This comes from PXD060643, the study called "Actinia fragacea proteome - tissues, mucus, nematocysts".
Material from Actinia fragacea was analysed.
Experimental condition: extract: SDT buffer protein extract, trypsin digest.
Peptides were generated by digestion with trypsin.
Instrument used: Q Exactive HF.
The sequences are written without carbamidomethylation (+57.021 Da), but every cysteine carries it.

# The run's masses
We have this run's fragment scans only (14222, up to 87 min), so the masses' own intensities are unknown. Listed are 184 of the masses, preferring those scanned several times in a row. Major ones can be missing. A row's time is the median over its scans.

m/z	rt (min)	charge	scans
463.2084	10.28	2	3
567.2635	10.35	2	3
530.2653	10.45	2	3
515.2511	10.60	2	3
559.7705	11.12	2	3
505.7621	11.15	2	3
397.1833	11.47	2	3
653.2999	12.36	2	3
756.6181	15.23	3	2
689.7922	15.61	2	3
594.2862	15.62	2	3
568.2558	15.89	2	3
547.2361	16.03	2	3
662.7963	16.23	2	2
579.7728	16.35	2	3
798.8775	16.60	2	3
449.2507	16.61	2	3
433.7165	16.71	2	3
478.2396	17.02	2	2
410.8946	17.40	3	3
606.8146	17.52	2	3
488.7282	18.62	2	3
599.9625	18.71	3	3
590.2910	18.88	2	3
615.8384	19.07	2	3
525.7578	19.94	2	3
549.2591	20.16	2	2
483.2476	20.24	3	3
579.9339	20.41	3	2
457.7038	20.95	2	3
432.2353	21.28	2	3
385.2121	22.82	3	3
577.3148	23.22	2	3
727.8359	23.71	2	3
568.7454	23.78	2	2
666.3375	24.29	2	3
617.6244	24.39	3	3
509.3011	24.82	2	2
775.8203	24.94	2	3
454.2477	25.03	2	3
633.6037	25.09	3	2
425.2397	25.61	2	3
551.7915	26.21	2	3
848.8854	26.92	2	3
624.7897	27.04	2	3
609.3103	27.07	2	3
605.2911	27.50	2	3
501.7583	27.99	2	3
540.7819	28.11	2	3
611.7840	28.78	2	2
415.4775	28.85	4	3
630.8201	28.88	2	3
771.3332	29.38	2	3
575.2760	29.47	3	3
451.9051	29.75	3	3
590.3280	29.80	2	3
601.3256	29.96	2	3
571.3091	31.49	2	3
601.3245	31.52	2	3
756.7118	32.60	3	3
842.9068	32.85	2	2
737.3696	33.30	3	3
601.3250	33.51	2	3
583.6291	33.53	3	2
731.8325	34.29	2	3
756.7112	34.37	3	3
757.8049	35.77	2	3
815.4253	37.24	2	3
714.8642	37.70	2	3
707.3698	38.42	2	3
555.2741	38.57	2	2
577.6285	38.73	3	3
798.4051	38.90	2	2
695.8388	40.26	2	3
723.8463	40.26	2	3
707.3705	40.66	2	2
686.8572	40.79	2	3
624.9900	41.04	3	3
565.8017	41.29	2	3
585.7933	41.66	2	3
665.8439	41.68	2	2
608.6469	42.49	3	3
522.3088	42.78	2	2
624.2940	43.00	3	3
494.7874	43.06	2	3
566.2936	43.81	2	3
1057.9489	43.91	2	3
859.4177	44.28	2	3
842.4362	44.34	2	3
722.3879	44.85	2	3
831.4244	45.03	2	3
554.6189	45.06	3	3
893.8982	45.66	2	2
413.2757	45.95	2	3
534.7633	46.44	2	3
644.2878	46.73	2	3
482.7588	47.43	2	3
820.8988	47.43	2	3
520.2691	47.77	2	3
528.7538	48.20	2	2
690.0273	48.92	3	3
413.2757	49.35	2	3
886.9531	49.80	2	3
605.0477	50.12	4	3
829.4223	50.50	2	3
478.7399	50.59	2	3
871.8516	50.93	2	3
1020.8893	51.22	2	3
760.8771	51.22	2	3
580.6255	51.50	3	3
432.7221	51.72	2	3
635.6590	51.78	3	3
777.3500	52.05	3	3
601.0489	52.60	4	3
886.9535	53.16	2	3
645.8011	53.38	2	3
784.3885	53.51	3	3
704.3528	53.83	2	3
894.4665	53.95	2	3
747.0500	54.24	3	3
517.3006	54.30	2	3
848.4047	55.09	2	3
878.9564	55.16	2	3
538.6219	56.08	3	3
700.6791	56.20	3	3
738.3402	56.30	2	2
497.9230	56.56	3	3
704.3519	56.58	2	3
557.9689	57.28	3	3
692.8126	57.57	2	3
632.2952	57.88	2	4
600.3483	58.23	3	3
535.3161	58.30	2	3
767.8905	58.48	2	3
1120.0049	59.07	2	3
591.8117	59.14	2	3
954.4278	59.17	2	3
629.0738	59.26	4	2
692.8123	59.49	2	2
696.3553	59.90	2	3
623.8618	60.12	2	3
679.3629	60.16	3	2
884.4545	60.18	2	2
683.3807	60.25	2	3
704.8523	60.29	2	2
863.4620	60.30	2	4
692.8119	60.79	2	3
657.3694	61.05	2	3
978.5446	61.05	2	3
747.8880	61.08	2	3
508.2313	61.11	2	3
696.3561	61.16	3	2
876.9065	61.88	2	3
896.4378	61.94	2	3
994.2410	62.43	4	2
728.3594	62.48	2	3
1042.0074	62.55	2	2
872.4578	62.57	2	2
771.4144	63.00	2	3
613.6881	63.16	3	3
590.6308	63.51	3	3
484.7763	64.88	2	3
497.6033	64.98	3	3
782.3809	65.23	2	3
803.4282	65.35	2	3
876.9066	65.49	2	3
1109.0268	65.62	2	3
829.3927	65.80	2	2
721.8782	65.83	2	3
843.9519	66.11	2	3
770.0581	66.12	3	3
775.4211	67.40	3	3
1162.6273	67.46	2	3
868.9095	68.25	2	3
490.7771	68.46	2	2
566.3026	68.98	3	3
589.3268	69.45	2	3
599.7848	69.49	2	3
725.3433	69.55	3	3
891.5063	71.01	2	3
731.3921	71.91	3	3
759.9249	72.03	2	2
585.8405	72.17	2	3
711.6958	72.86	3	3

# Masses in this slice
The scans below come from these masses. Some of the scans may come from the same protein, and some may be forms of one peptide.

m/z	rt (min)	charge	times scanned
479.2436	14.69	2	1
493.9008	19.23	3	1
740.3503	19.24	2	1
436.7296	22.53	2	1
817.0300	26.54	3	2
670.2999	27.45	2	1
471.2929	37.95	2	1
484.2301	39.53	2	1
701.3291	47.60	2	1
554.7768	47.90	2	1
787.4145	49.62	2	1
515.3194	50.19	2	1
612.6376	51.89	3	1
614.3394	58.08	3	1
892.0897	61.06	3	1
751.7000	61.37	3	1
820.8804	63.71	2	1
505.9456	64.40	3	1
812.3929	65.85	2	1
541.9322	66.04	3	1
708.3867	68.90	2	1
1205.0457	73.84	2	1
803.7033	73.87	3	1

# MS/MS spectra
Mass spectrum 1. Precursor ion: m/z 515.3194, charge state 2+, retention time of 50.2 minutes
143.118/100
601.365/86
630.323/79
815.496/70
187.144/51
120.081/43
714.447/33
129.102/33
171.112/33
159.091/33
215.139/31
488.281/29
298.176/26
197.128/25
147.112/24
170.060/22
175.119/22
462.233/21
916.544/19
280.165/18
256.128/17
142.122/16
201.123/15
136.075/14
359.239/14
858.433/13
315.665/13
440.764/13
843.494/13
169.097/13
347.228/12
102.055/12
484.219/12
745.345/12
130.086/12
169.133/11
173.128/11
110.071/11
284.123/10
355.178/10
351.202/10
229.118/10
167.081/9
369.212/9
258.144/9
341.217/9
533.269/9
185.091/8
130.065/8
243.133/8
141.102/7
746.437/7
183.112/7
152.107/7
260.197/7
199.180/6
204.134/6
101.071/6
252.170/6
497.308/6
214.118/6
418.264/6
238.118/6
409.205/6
Ion assignments: 102.055 is imm E; 175.119 is y1; 187.144 is a2; 197.128 is b2-H2O; 215.139 is b2; 298.176 is b3-H2O; 359.239 is y3; 488.281 is y4; 601.365 is y5; 714.447 is y6; 815.496 is y7; 916.544 is y8
Putative peptide: LTTIIELAR 0.99
From: Adenosine deaminase (LOC116293184, A0A6P8HN78, Actinia tenebrosa)

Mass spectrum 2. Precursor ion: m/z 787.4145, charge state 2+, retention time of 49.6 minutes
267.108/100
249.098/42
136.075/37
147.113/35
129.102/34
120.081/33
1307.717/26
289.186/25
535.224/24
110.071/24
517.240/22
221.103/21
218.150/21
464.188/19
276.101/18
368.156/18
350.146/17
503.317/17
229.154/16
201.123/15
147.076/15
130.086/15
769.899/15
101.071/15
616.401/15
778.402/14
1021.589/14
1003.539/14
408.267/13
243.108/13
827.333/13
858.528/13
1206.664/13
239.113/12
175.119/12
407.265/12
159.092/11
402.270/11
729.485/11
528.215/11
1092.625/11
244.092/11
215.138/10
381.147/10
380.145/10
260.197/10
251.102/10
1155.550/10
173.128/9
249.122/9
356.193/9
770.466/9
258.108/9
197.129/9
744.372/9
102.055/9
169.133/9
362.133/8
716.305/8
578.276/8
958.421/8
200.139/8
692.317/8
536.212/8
Ion assignments: none made
Putative peptide: none found

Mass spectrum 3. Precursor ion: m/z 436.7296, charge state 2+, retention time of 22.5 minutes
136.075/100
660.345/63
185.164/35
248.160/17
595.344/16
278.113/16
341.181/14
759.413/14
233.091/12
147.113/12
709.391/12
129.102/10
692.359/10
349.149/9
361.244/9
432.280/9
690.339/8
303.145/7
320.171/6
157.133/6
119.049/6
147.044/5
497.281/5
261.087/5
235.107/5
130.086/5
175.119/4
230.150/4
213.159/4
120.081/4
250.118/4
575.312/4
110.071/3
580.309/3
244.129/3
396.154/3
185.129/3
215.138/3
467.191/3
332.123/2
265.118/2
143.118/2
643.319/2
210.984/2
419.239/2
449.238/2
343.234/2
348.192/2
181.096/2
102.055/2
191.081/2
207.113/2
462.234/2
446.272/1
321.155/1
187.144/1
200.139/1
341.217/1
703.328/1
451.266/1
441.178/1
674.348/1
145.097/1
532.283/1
Ion assignments: 129.102 is y1-H2O; 130.086 is y1-NH3; 136.075 is imm Y; 147.113 is y1; 157.133 is int. AL-CO; 185.129 is int. AL; 187.144 is int. LT-CO; 207.113 is int. YA-CO; 215.138 is int. LT; 230.150 is y2-H2O; 235.107 is int. YA; 248.160 is y2; 250.118 is a2; 261.087 is b2-NH3; 278.113 is b2; 343.234 is y3-H2O; 348.192 is int. YAL; 349.149 is int. NYA; 361.244 is y3; 432.280 is y4; 441.178 is b3; 449.238 is int. YALT; 462.234 is int. NYAL; 595.344 is y5; 692.359 is y6-NH3; 709.391 is y6
Putative peptide: YNYALTK 0.99
From: Uncharacterized protein LOC116289442 (LOC116289442, A0A6P8H761, Actinia tenebrosa)

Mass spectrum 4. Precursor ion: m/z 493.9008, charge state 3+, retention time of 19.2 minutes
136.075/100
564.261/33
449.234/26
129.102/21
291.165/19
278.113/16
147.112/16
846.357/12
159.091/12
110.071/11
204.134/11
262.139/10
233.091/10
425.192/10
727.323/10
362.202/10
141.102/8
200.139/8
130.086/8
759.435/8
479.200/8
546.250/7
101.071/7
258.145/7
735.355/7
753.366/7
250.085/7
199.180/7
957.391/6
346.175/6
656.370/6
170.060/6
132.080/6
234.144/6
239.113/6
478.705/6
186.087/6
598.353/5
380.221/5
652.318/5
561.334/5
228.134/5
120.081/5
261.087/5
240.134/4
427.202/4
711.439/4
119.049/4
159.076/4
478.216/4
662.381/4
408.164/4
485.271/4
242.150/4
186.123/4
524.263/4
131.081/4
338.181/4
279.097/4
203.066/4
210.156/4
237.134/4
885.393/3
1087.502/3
Ion assignments: 110.071 is imm H; 129.102 is y1-H2O; 130.086 is y1-NH3; 131.081 is int. GT-CO; 136.075 is imm Y; 147.112 is y1; 159.076 is int. GT; 159.091 is imm W; 186.123 is y2-H2O; 203.066 is int. DS; 204.134 is y2; 228.134 is int. VAG; 237.134 is int. HV; 239.113 is int. TH; 279.097 is int. YD; 291.165 is y3; 338.181 is int. THV; 362.202 is y4; 425.192 is b3; 449.234 is y5; 524.263 is b4; 546.250 is y6-H2O; 564.261 is y6; 652.318 is b6; 727.323 is y7; 735.355 is b7-H2O; 753.366 is b7; 885.393 is y9
Putative peptide: WTHVAGTYDSASGK 0.99
From: Uncharacterized protein LOC116289442 (LOC116289442, A0A6P8H761, Actinia tenebrosa)

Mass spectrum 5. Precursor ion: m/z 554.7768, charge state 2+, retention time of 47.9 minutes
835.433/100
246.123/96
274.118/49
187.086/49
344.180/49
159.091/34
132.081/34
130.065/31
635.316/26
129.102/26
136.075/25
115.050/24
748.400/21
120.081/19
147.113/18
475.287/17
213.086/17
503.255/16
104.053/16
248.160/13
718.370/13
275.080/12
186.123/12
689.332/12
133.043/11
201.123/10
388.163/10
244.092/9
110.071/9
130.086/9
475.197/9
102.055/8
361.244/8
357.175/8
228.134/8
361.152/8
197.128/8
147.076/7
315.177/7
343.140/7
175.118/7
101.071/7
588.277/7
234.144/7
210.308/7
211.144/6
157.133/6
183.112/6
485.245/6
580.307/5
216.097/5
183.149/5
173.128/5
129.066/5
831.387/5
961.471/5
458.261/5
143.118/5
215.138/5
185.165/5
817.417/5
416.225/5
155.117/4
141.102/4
Ion assignments: 129.102 is y1-H2O; 130.086 is y1-NH3; 133.043 is imm C(cam); 147.113 is y1; 159.091 is imm W; 173.128 is int. SL-CO; 183.112 is int. SL-H2O; 197.128 is int. LT-H2O; 201.123 is int. SL; 215.138 is int. LT; 228.134 is int. NL; 246.123 is a2; 248.160 is y2; 274.118 is b2; 275.080 is int. CN; 343.140 is b3-H2O; 361.152 is b3; 361.244 is y3; 388.163 is int. LCN; 458.261 is y4-NH3; 475.197 is int. SLCN; 475.287 is y4; 635.316 is y5; 748.400 is y6; 817.417 is y7-H2O; 835.433 is y7
Putative peptide: SWSLCNLTK 0.99
From: NPC intracellular cholesterol transporter 2-like (LOC116294092, A0A6P8HY00, Actinia tenebrosa)

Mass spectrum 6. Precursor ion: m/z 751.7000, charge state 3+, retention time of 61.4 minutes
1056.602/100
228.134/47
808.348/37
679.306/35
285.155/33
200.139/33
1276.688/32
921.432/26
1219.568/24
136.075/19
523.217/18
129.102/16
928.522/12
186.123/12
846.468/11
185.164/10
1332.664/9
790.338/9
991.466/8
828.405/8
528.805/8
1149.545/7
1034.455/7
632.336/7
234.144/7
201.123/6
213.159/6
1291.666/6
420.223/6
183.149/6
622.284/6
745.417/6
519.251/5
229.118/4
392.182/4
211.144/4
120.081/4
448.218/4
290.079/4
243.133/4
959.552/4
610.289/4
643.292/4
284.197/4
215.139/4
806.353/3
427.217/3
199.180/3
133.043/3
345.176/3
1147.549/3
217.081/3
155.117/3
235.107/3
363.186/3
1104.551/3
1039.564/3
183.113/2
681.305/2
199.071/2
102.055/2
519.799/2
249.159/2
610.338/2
Ion assignments: 102.055 is imm E; 129.102 is y1-H2O; 133.043 is imm C(cam); 136.075 is imm Y; 186.123 is b2; 234.144 is y2; 345.176 is y3-H2O; 363.186 is y3; 392.182 is int. YLD; 427.217 is int. PLSE; 523.217 is y4; 610.289 is b11^2; 622.284 is y5; 643.292 is int. PLSESE; 679.306 is y6; 790.338 is y7-H2O; 808.348 is y7; 828.405 is b8; 921.432 is y8; 991.466 is b9; 1104.551 is b10; 1149.545 is y10; 1332.664 is b12
Putative peptide: GKPLSESEYLDIIEGVCESK 0.99
From: Marginal zone B- and B1-cell-specific protein-like (LOC116292285, A0A6P8HKK5, Actinia tenebrosa)

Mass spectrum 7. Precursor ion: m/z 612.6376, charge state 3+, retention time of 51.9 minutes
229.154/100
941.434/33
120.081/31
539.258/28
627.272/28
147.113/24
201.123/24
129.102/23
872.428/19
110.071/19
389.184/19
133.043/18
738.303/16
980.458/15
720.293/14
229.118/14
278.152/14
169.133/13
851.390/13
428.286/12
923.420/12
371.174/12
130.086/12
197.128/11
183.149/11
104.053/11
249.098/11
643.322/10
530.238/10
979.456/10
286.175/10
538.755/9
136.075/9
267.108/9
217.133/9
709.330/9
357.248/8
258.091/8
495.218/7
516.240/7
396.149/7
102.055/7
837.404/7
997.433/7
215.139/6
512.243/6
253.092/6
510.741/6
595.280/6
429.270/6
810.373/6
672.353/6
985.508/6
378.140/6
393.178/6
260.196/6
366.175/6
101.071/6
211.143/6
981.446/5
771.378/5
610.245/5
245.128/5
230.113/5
Ion assignments: 101.071 is imm Q; 102.055 is a1; 104.053 is imm M; 110.071 is imm H; 129.102 is y1-H2O; 130.086 is y1-NH3; 147.113 is y1; 249.098 is b2-H2O; 267.108 is b2; 278.152 is y2; 366.175 is int. HEV; 378.140 is b3-H2O; 393.178 is y3; 396.149 is b3; 495.218 is b4; 530.238 is y4; 643.322 is y5; 720.293 is b6-H2O; 738.303 is b6; 771.378 is y6; 851.390 is b7; 872.428 is y7; 985.508 is y8
Putative peptide: EHEVQDLLTQIHDMK 0.99
From: Pre-mRNA-splicing regulator WTAP-like (LOC116295831, A0A6P8HW96, Actinia tenebrosa)

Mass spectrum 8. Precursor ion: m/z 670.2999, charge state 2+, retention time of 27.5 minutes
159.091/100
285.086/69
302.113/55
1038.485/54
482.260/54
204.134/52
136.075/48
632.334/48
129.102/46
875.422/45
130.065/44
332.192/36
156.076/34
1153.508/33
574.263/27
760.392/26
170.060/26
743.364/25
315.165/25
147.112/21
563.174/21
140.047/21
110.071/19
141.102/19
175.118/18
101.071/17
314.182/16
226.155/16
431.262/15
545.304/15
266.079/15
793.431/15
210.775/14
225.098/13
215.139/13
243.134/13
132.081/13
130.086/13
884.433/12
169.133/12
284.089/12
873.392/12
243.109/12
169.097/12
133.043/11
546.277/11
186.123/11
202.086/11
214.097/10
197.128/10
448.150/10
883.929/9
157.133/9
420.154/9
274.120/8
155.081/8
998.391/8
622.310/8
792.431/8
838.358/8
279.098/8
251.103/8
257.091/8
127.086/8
Ion assignments: 101.071 is imm Q; 129.102 is y1-H2O; 130.086 is y1-NH3; 136.075 is imm Y; 147.112 is y1; 159.091 is imm W; 186.123 is y2-H2O; 204.134 is y2; 251.103 is int. DY-CO; 274.120 is a2; 279.098 is int. DY; 302.113 is b2; 314.182 is y3-H2O; 315.165 is y3-NH3; 332.192 is y3; 431.262 is y4; 545.304 is y5; 632.334 is y6; 743.364 is y7-NH3; 760.392 is y7; 875.422 is y8; 1038.485 is y9; 1153.508 is y10
Putative peptide: WDYDQSNVQGK 0.99
From: Uncharacterized protein LOC116297793 (LOC116297793, A0A6P8IB26, Actinia tenebrosa)

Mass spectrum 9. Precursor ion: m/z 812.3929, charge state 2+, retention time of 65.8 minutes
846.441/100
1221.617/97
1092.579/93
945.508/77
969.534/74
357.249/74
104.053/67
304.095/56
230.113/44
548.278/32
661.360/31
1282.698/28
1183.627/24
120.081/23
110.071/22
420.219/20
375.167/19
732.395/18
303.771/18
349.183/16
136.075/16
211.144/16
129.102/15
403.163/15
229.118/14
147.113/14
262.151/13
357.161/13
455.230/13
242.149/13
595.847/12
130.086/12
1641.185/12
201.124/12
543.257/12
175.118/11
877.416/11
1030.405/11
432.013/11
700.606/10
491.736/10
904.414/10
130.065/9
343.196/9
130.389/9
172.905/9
Ion assignments: 104.053 is imm M; 120.081 is imm F; 175.118 is y1; 201.124 is int. VE-CO; 229.118 is int. VE; 242.149 is int. LQ; 262.151 is y2; 304.095 is b3; 349.183 is y3; 375.167 is a4; 403.163 is b4; 420.219 is y4; 548.278 is y5; 661.360 is y6; 732.395 is y7; 846.441 is y8; 945.508 is y9; 1092.579 is y10; 1221.617 is y11
Putative peptide: GDMVEFVNALQASSR 0.99
From: Proteasomal ubiquitin receptor ADRM1-A-like isoform X1 (LOC116292149, A0A6P8HFS6, Actinia tenebrosa)
Further peaks fit a co-eluting peptide: TGAIVDVPVGEELLGR, 2+, precursor 812.95. Ions: 230.113 is b3; 343.196 is b4; 969.534 is y9; 1183.627 is y11; 1282.698 is y12

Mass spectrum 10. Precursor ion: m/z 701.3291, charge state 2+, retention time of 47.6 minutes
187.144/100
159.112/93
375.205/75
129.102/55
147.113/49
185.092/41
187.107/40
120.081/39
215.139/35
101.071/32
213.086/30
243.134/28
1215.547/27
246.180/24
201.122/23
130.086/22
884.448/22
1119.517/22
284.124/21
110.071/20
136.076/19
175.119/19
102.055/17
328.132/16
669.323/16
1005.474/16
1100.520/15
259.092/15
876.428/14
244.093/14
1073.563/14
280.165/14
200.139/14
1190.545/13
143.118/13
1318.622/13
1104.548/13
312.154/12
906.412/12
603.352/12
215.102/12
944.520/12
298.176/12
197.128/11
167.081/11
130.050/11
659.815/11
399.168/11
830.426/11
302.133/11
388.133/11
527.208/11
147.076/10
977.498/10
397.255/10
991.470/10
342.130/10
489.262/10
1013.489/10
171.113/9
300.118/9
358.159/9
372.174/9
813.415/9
Ion assignments: 102.055 is imm E; 120.081 is imm F; 129.102 is y1-H2O; 130.086 is y1-NH3; 136.076 is imm Y; 147.113 is y1; 159.112 is a2; 187.107 is b2; 284.124 is b3-H2O; 302.133 is b3; 813.415 is y6; 884.448 is y7; 1013.489 is y8; 1100.520 is y9; 1215.547 is y10
Putative peptide: SVDSEAENYFIK 0.99
From: Uncharacterized protein LOC116297793 (LOC116297793, A0A6P8IB26, Actinia tenebrosa)

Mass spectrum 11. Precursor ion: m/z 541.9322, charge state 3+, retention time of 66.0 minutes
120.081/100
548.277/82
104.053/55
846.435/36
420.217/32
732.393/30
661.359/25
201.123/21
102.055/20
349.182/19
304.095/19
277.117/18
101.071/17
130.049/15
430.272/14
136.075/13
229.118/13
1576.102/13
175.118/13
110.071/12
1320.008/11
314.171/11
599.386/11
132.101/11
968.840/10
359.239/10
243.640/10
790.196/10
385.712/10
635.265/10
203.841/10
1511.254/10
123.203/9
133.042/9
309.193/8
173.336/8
Same neutral mass as scan 9, at another charge and at about the same time. Shared peaks include scan 9's b3, y1, y3, y4, y5, y6, y7 and y8.
Ion assignments: 101.071 is imm Q; 102.055 is imm E; 104.053 is imm M; 120.081 is imm F; 175.118 is y1; 201.123 is int. VE-CO; 229.118 is int. VE; 277.117 is int. EF; 304.095 is b3; 349.182 is y3; 420.217 is y4; 548.277 is y5; 661.359 is y6; 732.393 is y7; 846.435 is y8
Putative peptide: GDMVEFVNALQASSR 0.99
From: Proteasomal ubiquitin receptor ADRM1-A-like isoform X1 (LOC116292149, A0A6P8HFS6, Actinia tenebrosa)

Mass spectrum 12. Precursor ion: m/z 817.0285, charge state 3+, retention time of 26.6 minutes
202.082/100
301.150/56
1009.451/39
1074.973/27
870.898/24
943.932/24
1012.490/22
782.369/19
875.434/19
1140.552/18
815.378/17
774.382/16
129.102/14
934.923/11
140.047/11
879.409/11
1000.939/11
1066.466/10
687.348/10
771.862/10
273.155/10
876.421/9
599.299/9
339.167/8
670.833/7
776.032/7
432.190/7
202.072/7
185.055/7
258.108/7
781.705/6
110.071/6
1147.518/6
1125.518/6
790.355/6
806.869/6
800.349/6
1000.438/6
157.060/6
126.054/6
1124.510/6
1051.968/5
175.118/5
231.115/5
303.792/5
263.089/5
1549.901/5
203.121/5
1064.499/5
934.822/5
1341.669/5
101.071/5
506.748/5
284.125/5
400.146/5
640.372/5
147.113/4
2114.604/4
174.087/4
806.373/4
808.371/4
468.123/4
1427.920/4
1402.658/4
Ion assignments: 101.071 is imm Q; 110.071 is imm H; 174.087 is a2; 175.118 is y1; 185.055 is b2-NH3; 202.082 is b2; 203.121 is int. VM-CO; 231.115 is int. VM; 258.108 is int. EQ; 263.089 is int. MM; 273.155 is a3; 284.125 is b3-NH3; 301.150 is b3; 432.190 is b4; 506.748 is y9^2; 670.833 is y12^2; 687.348 is y6; 771.862 is y14^2; 774.382 is y7; 806.373 is y15-H2O^2; 806.869 is y15-NH3^2; 815.378 is y15^2; 870.898 is y16-NH3^2; 875.434 is y8; 879.409 is y16^2; 934.923 is y17-H2O^2; 943.932 is y17^2; 1000.438 is y18-H2O^2; 1000.939 is y18-NH3^2; 1009.451 is y18^2; 1012.490 is y9; 1066.466 is y19-NH3^2; 1074.973 is y19^2; 1124.510 is y20^2; 1140.552 is y10
Putative peptide: SNVMMEQSSDSLQHTSAQNQAR 0.90
From: peptidylprolyl isomerase (LOC116308236, A0A6P8J4C0, Actinia tenebrosa)

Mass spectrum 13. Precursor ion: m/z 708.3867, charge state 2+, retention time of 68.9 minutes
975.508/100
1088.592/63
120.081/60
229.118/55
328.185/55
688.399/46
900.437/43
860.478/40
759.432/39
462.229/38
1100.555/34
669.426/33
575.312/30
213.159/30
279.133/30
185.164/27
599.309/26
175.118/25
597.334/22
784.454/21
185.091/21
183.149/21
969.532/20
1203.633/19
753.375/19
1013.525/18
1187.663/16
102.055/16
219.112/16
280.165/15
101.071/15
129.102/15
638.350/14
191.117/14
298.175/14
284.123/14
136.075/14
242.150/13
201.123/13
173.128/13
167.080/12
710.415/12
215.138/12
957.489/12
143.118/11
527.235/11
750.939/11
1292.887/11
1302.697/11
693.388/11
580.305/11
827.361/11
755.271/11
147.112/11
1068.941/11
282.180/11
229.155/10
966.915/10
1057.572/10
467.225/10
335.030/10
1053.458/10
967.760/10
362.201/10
Ion assignments: 102.055 is imm E; 175.118 is y1; 201.123 is a2; 229.118 is b2; 328.185 is b3; 462.229 is y4; 575.312 is y5; 688.399 is y6; 759.432 is y7; 860.478 is y8; 957.489 is y9-H2O; 975.508 is y9; 1088.592 is y10; 1187.663 is y11; 1302.697 is y12
Putative peptide: LDVLDTALLSAER 0.90
From: Uncharacterized protein LOC116293369 (LOC116293369, A0A6P8HJT9, Actinia tenebrosa)

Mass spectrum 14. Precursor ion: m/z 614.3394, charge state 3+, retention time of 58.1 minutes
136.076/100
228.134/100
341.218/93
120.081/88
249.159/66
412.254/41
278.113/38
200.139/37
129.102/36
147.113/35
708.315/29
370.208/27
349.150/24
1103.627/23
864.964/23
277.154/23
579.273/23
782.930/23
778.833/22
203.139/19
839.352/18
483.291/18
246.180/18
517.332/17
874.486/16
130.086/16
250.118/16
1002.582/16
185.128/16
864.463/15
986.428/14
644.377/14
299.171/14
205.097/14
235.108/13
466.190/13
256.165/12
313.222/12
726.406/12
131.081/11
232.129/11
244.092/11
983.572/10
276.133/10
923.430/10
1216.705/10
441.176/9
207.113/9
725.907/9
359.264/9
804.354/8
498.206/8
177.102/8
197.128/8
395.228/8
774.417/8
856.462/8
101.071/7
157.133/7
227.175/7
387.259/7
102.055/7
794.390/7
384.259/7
Ion assignments: 102.055 is imm E; 129.102 is y1-H2O; 130.086 is y1-NH3; 136.076 is imm Y; 147.113 is y1; 246.180 is y2; 249.159 is a2; 277.154 is b2; 349.150 is int. NYA; 359.264 is y3; 441.176 is int. YNY; 517.332 is y5; 644.377 is y12^2; 725.907 is y13^2; 726.406 is y13^2 isotope; 774.417 is y14-NH3^2; 782.930 is y14^2; 864.463 is y15^2; 864.964 is y15^2 isotope; 874.486 is y8; 1002.582 is y9; 1103.627 is y10; 1216.705 is y11
Putative peptide: IYNYALTKDEISALVK 0.99
From: Uncharacterized protein LOC116289442 (LOC116289442, A0A6P8H761, Actinia tenebrosa)

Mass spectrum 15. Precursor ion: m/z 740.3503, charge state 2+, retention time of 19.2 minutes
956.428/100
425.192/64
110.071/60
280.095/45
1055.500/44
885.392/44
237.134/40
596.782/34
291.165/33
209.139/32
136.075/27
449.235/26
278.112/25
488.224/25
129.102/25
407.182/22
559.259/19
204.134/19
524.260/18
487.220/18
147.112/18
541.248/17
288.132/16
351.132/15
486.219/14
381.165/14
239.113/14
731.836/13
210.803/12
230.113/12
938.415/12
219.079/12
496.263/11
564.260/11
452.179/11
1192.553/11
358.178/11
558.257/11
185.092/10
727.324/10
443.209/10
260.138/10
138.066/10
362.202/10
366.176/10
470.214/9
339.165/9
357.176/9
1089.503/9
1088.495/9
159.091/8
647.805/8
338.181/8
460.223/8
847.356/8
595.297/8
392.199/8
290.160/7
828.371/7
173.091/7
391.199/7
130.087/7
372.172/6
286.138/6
The same neutral mass as scan 4, in a different charge state and at about the same time. Shared peaks include that scan's y1, y2, y3, y4, y5, y6, y7 and y9.
Ion assignments: 110.071 is imm H; 129.102 is y1-H2O; 130.087 is y1-NH3; 136.075 is imm Y; 147.112 is y1; 159.091 is imm W; 204.134 is y2; 209.139 is int. HV-CO; 230.113 is int. AGT; 237.134 is int. HV; 239.113 is int. TH; 260.138 is a2; 288.132 is b2; 291.165 is y3; 338.181 is int. THV; 362.202 is y4; 407.182 is b3-H2O; 425.192 is b3; 449.235 is y5; 496.263 is a4; 524.260 is b4; 564.260 is y6; 595.297 is b5; 596.782 is y12^2; 727.324 is y7; 731.836 is prec-NH3^2; 828.371 is y8; 885.392 is y9; 938.415 is y10-H2O; 956.428 is y10; 1055.500 is y11; 1192.553 is y12
Putative peptide: WTHVAGTYDSASGK 0.99
From: Uncharacterized protein LOC116289442 (LOC116289442, A0A6P8H761, Actinia tenebrosa)

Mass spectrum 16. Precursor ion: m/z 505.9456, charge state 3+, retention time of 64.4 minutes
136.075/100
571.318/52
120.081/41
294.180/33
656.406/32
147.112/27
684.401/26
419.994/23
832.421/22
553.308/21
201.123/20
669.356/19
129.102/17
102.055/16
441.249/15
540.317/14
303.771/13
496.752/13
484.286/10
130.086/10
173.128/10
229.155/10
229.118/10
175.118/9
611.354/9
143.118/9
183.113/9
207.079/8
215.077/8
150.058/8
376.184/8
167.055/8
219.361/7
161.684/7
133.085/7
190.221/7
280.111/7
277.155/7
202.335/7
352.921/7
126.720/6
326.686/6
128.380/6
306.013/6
Ion assignments: 102.055 is imm E; 120.081 is imm F; 129.102 is y1-H2O; 130.086 is y1-NH3; 136.075 is imm Y; 147.112 is y1; 173.128 is int. SI-CO; 183.113 is int. SI-H2O; 201.123 is int. SI; 229.118 is int. EV; 277.155 is y2-NH3; 294.180 is y2; 376.184 is int. EVF; 441.249 is y3; 484.286 is b4; 540.317 is y4; 553.308 is b5-H2O; 571.318 is b5; 656.406 is a6; 669.356 is y5; 684.401 is b6; 832.421 is y6
Putative peptide: LRDVSIYEVFFK 0.99
From: Uncharacterized protein LOC116297793 (LOC116297793, A0A6P8IB26, Actinia tenebrosa)

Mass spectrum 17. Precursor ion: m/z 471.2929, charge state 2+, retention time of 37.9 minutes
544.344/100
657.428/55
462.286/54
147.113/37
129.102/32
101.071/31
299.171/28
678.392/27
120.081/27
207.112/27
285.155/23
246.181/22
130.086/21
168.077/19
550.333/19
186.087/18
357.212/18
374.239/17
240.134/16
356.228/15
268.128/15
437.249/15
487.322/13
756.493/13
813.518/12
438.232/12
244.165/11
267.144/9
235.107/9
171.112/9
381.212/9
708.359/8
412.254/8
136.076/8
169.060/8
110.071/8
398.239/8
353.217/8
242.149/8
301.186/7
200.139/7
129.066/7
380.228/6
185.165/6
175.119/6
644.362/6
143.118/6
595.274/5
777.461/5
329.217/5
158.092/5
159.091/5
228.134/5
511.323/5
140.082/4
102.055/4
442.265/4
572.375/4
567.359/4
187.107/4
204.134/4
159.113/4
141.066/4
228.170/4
Ion assignments: 101.071 is a1; 129.102 is y1-H2O; 130.086 is y1-NH3; 143.118 is int. LG-CO; 147.113 is y1; 158.092 is a2; 168.077 is b2-H2O; 169.060 is b2-NH3; 171.112 is int. LG; 186.087 is b2; 200.139 is int. QV-CO; 228.134 is int. QV; 228.170 is y2-H2O; 242.149 is int. IQ; 244.165 is y4^2; 246.181 is y2; 267.144 is b3-H2O; 268.128 is b3-NH3; 285.155 is b3; 299.171 is int. GIQ; 329.217 is y6^2; 356.228 is y3-H2O; 357.212 is y3-NH3; 374.239 is y3; 380.228 is b4-H2O; 381.212 is b4-NH3; 398.239 is b4; 412.254 is int. LGIQ; 437.249 is b5-H2O; 438.232 is b5-NH3; 462.286 is prec-H2O^2; 487.322 is y4; 544.344 is y5; 550.333 is b6-H2O; 657.428 is y6; 678.392 is b7-H2O; 756.493 is y7; 777.461 is b8-H2O; 813.518 is y8
Putative peptide: QGVLGIQVK 0.99
From: 40S ribosomal protein S3 (LOC116301252, A0A6P8IHX1, Actinia tenebrosa)

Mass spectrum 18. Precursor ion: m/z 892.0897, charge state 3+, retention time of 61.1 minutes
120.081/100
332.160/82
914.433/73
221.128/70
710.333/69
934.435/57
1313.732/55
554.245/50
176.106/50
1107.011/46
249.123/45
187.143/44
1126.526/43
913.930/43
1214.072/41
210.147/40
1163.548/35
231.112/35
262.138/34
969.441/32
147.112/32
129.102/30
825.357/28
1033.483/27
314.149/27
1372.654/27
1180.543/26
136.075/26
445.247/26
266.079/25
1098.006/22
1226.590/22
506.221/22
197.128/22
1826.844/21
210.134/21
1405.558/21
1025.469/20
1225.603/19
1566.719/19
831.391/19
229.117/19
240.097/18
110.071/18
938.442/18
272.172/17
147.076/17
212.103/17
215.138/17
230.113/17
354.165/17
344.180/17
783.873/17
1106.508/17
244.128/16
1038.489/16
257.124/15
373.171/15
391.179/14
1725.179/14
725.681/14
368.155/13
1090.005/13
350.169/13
Ion assignments: 110.071 is imm H; 120.081 is imm F; 129.102 is y1-H2O; 136.075 is imm Y; 147.112 is y1; 187.143 is int. TI-CO; 197.128 is int. TI-H2O; 215.138 is int. TI; 221.128 is a2; 229.117 is int. ID; 231.112 is b2-H2O; 244.128 is y2-H2O; 249.123 is b2; 257.124 is int. QQ; 262.138 is y2; 332.160 is b3-H2O; 344.180 is int. TIE; 350.169 is b3; 373.171 is y3-H2O; 391.179 is y3; 445.247 is b4-H2O; 554.245 is y4; 710.333 is y6; 783.873 is y14^2; 825.357 is y7; 831.391 is b7-NH3; 913.930 is y16^2; 914.433 is y16^2 isotope; 938.442 is y8; 969.441 is y17-NH3^2; 1025.469 is y9; 1033.483 is y18-NH3^2; 1098.006 is y19-NH3^2; 1106.508 is y19^2; 1126.526 is y10; 1225.603 is y11; 1372.654 is y12; 1566.719 is y14; 1826.844 is y16
Putative peptide: FTTIEQQPYGHFVTSIDGVYEDK 0.99
From: Uncharacterized protein LOC116294071 isoform X2 (LOC116294071, A0A6P8HQS9, Actinia tenebrosa)

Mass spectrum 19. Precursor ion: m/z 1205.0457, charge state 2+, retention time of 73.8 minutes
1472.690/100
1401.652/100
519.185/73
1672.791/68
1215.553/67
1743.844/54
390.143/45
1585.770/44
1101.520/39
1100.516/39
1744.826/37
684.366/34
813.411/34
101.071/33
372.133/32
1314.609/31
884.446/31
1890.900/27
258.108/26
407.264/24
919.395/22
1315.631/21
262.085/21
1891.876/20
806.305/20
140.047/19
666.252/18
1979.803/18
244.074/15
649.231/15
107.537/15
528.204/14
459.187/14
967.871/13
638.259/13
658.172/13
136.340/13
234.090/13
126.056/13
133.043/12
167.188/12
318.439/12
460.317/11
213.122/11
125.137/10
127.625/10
Against scan 10, this peptide measures about 1007.43 Da heavier. The peaks in common include scan 10's y6, y7, y9 and y10.
Ion assignments: 101.071 is imm Q; 133.043 is a1; 234.090 is a2; 244.074 is b2-H2O; 258.108 is int. QE; 262.085 is b2; 372.133 is b3-H2O; 390.143 is b3; 407.264 is y3; 519.185 is b4; 638.259 is a5; 649.231 is b5-NH3; 666.252 is b5; 684.366 is y5; 806.305 is b7-H2O; 813.411 is y6; 884.446 is y7; 919.395 is b8-H2O; 1100.516 is y9; 1101.520 is y9 isotope; 1215.553 is y10; 1314.609 is y11; 1401.652 is y12; 1472.690 is y13; 1585.770 is y14; 1672.791 is y15; 1743.844 is y16; 1890.900 is y17
Putative peptide: CTQEFASLASVDSEAENYFIK 0.99
From: Uncharacterized protein LOC116297793 (LOC116297793, A0A6P8IB26, Actinia tenebrosa)

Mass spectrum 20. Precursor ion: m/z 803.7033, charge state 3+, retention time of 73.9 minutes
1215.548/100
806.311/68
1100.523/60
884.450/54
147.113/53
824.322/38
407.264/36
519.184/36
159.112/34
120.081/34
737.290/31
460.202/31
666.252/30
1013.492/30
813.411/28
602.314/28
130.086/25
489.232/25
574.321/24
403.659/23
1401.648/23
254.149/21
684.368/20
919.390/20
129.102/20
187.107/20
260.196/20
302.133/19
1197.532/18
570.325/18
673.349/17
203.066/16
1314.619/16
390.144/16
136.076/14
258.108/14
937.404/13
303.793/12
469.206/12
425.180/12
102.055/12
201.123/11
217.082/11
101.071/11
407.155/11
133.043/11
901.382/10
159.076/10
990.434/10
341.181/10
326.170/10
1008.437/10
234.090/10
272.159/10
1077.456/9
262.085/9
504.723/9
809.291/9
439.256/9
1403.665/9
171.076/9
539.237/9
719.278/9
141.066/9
Same neutral mass as scan 19, in a different charge state and at about the same time. The peaks in common include that scan's y3, y5, y6, y7, y9, y10, y11 and y12.
Ion assignments: 101.071 is imm Q; 102.055 is imm E; 120.081 is imm F; 129.102 is y1-H2O; 130.086 is y1-NH3; 133.043 is a1; 136.076 is imm Y; 141.066 is int. AS-H2O; 147.113 is y1; 159.076 is int. AS; 159.112 is int. SV-CO; 187.107 is int. SV; 201.123 is int. SL; 203.066 is int. DS; 217.082 is int. SE; 234.090 is a2; 254.149 is int. ASL-H2O; 258.108 is int. QE; 260.196 is y2; 262.085 is b2; 272.159 is int. ASL; 302.133 is int. SVD; 390.144 is b3; 407.155 is int. ENY; 407.264 is y3; 425.180 is int. NYF; 519.184 is b4; 570.325 is y4; 666.252 is b5; 684.368 is y5; 719.278 is b6-H2O; 737.290 is b6; 806.311 is b7-H2O; 813.411 is y6; 824.322 is b7; 884.450 is y7; 919.390 is b8-H2O; 937.404 is b8; 990.434 is b9-H2O; 1008.437 is b9; 1013.492 is y8; 1077.456 is b10-H2O; 1100.523 is y9; 1197.532 is y10-H2O; 1215.548 is y10; 1314.619 is y11; 1401.648 is y12
Putative peptide: CTQEFASLASVDSEAENYFIK 0.99
From: Uncharacterized protein LOC116297793 (LOC116297793, A0A6P8IB26, Actinia tenebrosa)

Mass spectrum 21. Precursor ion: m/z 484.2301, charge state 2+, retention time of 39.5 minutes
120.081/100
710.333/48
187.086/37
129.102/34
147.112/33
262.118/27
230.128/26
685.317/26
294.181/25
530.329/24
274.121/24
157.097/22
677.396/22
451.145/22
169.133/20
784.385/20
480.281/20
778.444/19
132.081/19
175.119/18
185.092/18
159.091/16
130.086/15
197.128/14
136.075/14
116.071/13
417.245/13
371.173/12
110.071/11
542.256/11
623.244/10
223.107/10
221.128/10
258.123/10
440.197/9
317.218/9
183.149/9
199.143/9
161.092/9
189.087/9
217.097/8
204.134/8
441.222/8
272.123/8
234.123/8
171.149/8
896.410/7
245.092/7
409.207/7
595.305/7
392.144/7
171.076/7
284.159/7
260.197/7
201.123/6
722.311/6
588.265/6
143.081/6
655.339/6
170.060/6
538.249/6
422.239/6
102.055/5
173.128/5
Ion assignments: 129.102 is y1-H2O; 130.086 is y1-NH3; 136.075 is imm Y; 147.112 is y1; 159.091 is imm W; 230.128 is a2; 258.123 is b2; 260.197 is y2; 317.218 is y3; 440.197 is y7-NH3^2; 451.145 is int. DDYG; 480.281 is y4; 595.305 is y5; 710.333 is y6; 896.410 is y7
Putative peptide: AWDDYGIK 0.99
From: Marginal zone B- and B1-cell-specific protein-like (LOC116292285, A0A6P8HKK5, Actinia tenebrosa)

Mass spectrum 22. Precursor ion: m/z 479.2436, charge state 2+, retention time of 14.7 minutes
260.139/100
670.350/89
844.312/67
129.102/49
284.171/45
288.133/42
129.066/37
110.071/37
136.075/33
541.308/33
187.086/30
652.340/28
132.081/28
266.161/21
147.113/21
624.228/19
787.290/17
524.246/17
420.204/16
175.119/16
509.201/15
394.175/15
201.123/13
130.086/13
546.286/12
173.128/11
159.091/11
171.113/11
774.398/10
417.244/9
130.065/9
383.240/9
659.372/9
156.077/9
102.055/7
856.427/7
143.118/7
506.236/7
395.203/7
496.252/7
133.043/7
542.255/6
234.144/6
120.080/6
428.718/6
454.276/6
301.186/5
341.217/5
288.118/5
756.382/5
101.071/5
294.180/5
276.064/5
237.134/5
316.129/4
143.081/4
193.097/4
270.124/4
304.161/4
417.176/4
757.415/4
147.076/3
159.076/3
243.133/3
Ion assignments: 102.055 is imm E; 110.071 is imm H; 129.102 is y1-H2O; 130.086 is y1-NH3; 143.118 is int. AV-CO; 147.113 is y1; 159.076 is int. SA; 159.091 is imm W; 171.113 is int. AV; 237.134 is int. VH; 260.139 is a2; 266.161 is y2-H2O; 270.124 is b2-H2O; 284.171 is y2; 288.118 is int. ESA; 288.133 is b2; 316.129 is int. WE; 383.240 is y3; 395.203 is int. SAVH; 417.176 is b3; 420.204 is y7-NH3^2; 428.718 is y7^2; 454.276 is y4; 541.308 is y5; 652.340 is y6-H2O; 670.350 is y6; 856.427 is y7
Putative peptide: TWESAVHK 0.99
From: Uncharacterized protein LOC116297793 (LOC116297793, A0A6P8IB26, Actinia tenebrosa)

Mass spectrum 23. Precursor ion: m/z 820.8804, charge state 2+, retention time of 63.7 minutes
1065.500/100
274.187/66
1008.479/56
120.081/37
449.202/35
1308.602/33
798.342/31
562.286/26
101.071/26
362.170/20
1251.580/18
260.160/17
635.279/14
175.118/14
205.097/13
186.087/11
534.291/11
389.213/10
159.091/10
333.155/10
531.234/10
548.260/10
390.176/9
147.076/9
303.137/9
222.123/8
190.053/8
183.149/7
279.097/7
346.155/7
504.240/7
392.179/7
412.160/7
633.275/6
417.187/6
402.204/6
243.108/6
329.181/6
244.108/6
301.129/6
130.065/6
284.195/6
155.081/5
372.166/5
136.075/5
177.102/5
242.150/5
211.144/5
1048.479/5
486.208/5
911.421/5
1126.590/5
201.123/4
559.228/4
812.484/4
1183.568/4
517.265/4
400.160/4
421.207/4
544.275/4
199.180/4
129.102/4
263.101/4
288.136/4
Ion assignments: 101.071 is imm Q; 120.081 is imm F; 136.075 is imm Y; 155.081 is int. GP; 159.091 is imm W; 175.118 is y1; 177.102 is a2; 183.149 is int. PI-CO; 186.087 is int. GQ; 205.097 is b2; 211.144 is int. PI; 243.108 is int. GQG; 244.108 is int. GW; 274.187 is y2; 301.129 is int. GWG; 333.155 is b3; 372.166 is b4-H2O; 389.213 is y3; 390.176 is b4; 504.240 is y4; 559.228 is b5-NH3; 633.275 is b6; 635.279 is y5; 798.342 is y6; 911.421 is y7; 1008.479 is y8; 1048.479 is y9-NH3; 1065.500 is y9; 1251.580 is y10; 1308.602 is y11
Putative peptide: FGQGWGPIYMDDVR 0.99
From: Deleted in malignant brain tumors 1 protein-like (LOC116292171, A0A6P8HHI3, Actinia tenebrosa)

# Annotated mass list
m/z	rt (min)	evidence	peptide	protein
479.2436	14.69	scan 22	TWESAVHK	Uncharacterized protein LOC116297793 (A0A6P8IB26)
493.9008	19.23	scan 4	WTHVAGTYDSASGK	Uncharacterized protein LOC116289442 (A0A6P8H761)
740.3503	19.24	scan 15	WTHVAGTYDSASGK	Uncharacterized protein LOC116289442 (A0A6P8H761)
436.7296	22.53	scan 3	YNYALTK	Uncharacterized protein LOC116289442 (A0A6P8H761)
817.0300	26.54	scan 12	SNVMMEQSSDSLQHTSAQNQAR	peptidylprolyl isomerase (A0A6P8J4C0)
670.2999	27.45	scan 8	WDYDQSNVQGK	Uncharacterized protein LOC116297793 (A0A6P8IB26)
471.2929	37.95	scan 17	QGVLGIQVK	40S ribosomal protein S3 (A0A6P8IHX1)
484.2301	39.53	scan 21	AWDDYGIK	Marginal zone B- and B1-cell-specific protein-like (A0A6P8HKK5)
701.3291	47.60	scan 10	SVDSEAENYFIK	Uncharacterized protein LOC116297793 (A0A6P8IB26)
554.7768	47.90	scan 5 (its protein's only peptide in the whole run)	SWSLCNLTK	NPC intracellular cholesterol transporter 2-like (A0A6P8HY00) (rests on one peptide)
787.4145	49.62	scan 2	not assigned	-
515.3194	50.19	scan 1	LTTIIELAR	Adenosine deaminase (A0A6P8HN78)
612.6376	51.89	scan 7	EHEVQDLLTQIHDMK	Pre-mRNA-splicing regulator WTAP-like (A0A6P8HW96)
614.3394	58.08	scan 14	IYNYALTKDEISALVK	Uncharacterized protein LOC116289442 (A0A6P8H761)
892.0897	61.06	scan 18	FTTIEQQPYGHFVTSIDGVYEDK	Uncharacterized protein LOC116294071 isoform X2 (A0A6P8HQS9)
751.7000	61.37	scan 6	GKPLSESEYLDIIEGVCESK	Marginal zone B- and B1-cell-specific protein-like (A0A6P8HKK5)
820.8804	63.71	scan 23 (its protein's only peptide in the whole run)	FGQGWGPIYMDDVR	Deleted in malignant brain tumors 1 protein-like (A0A6P8HHI3) (rests on one peptide)
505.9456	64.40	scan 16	LRDVSIYEVFFK	Uncharacterized protein LOC116297793 (A0A6P8IB26)
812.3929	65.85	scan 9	GDMVEFVNALQASSR	Proteasomal ubiquitin receptor ADRM1-A-like isoform X1 (A0A6P8HFS6)
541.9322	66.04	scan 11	GDMVEFVNALQASSR	Proteasomal ubiquitin receptor ADRM1-A-like isoform X1 (A0A6P8HFS6)
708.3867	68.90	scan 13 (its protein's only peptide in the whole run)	LDVLDTALLSAER	Uncharacterized protein LOC116293369 (A0A6P8HJT9) (rests on one peptide)
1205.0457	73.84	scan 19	CTQEFASLASVDSEAENYFIK	Uncharacterized protein LOC116297793 (A0A6P8IB26)
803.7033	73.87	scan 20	CTQEFASLASVDSEAENYFIK	Uncharacterized protein LOC116297793 (A0A6P8IB26)

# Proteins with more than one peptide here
- Scans 3, 4, 14 and 15: 3 peptides of Uncharacterized protein LOC116289442 (LOC116289442, A0A6P8H761, Actinia tenebrosa). These scans cover residues 174-187 and 234-249 of its 320 residues.
- Scans 6 and 21: 2 peptides of Marginal zone B- and B1-cell-specific protein-like (LOC116292285, A0A6P8HKK5, Actinia tenebrosa). These scans cover residues 76-103 of its 199 residues.
- Scans 8, 10, 16, 19, 20 and 22: 5 peptides of Uncharacterized protein LOC116297793 (LOC116297793, A0A6P8IB26, Actinia tenebrosa). These scans cover residues 231-259, 296-306 and 334-345 of its 865 residues.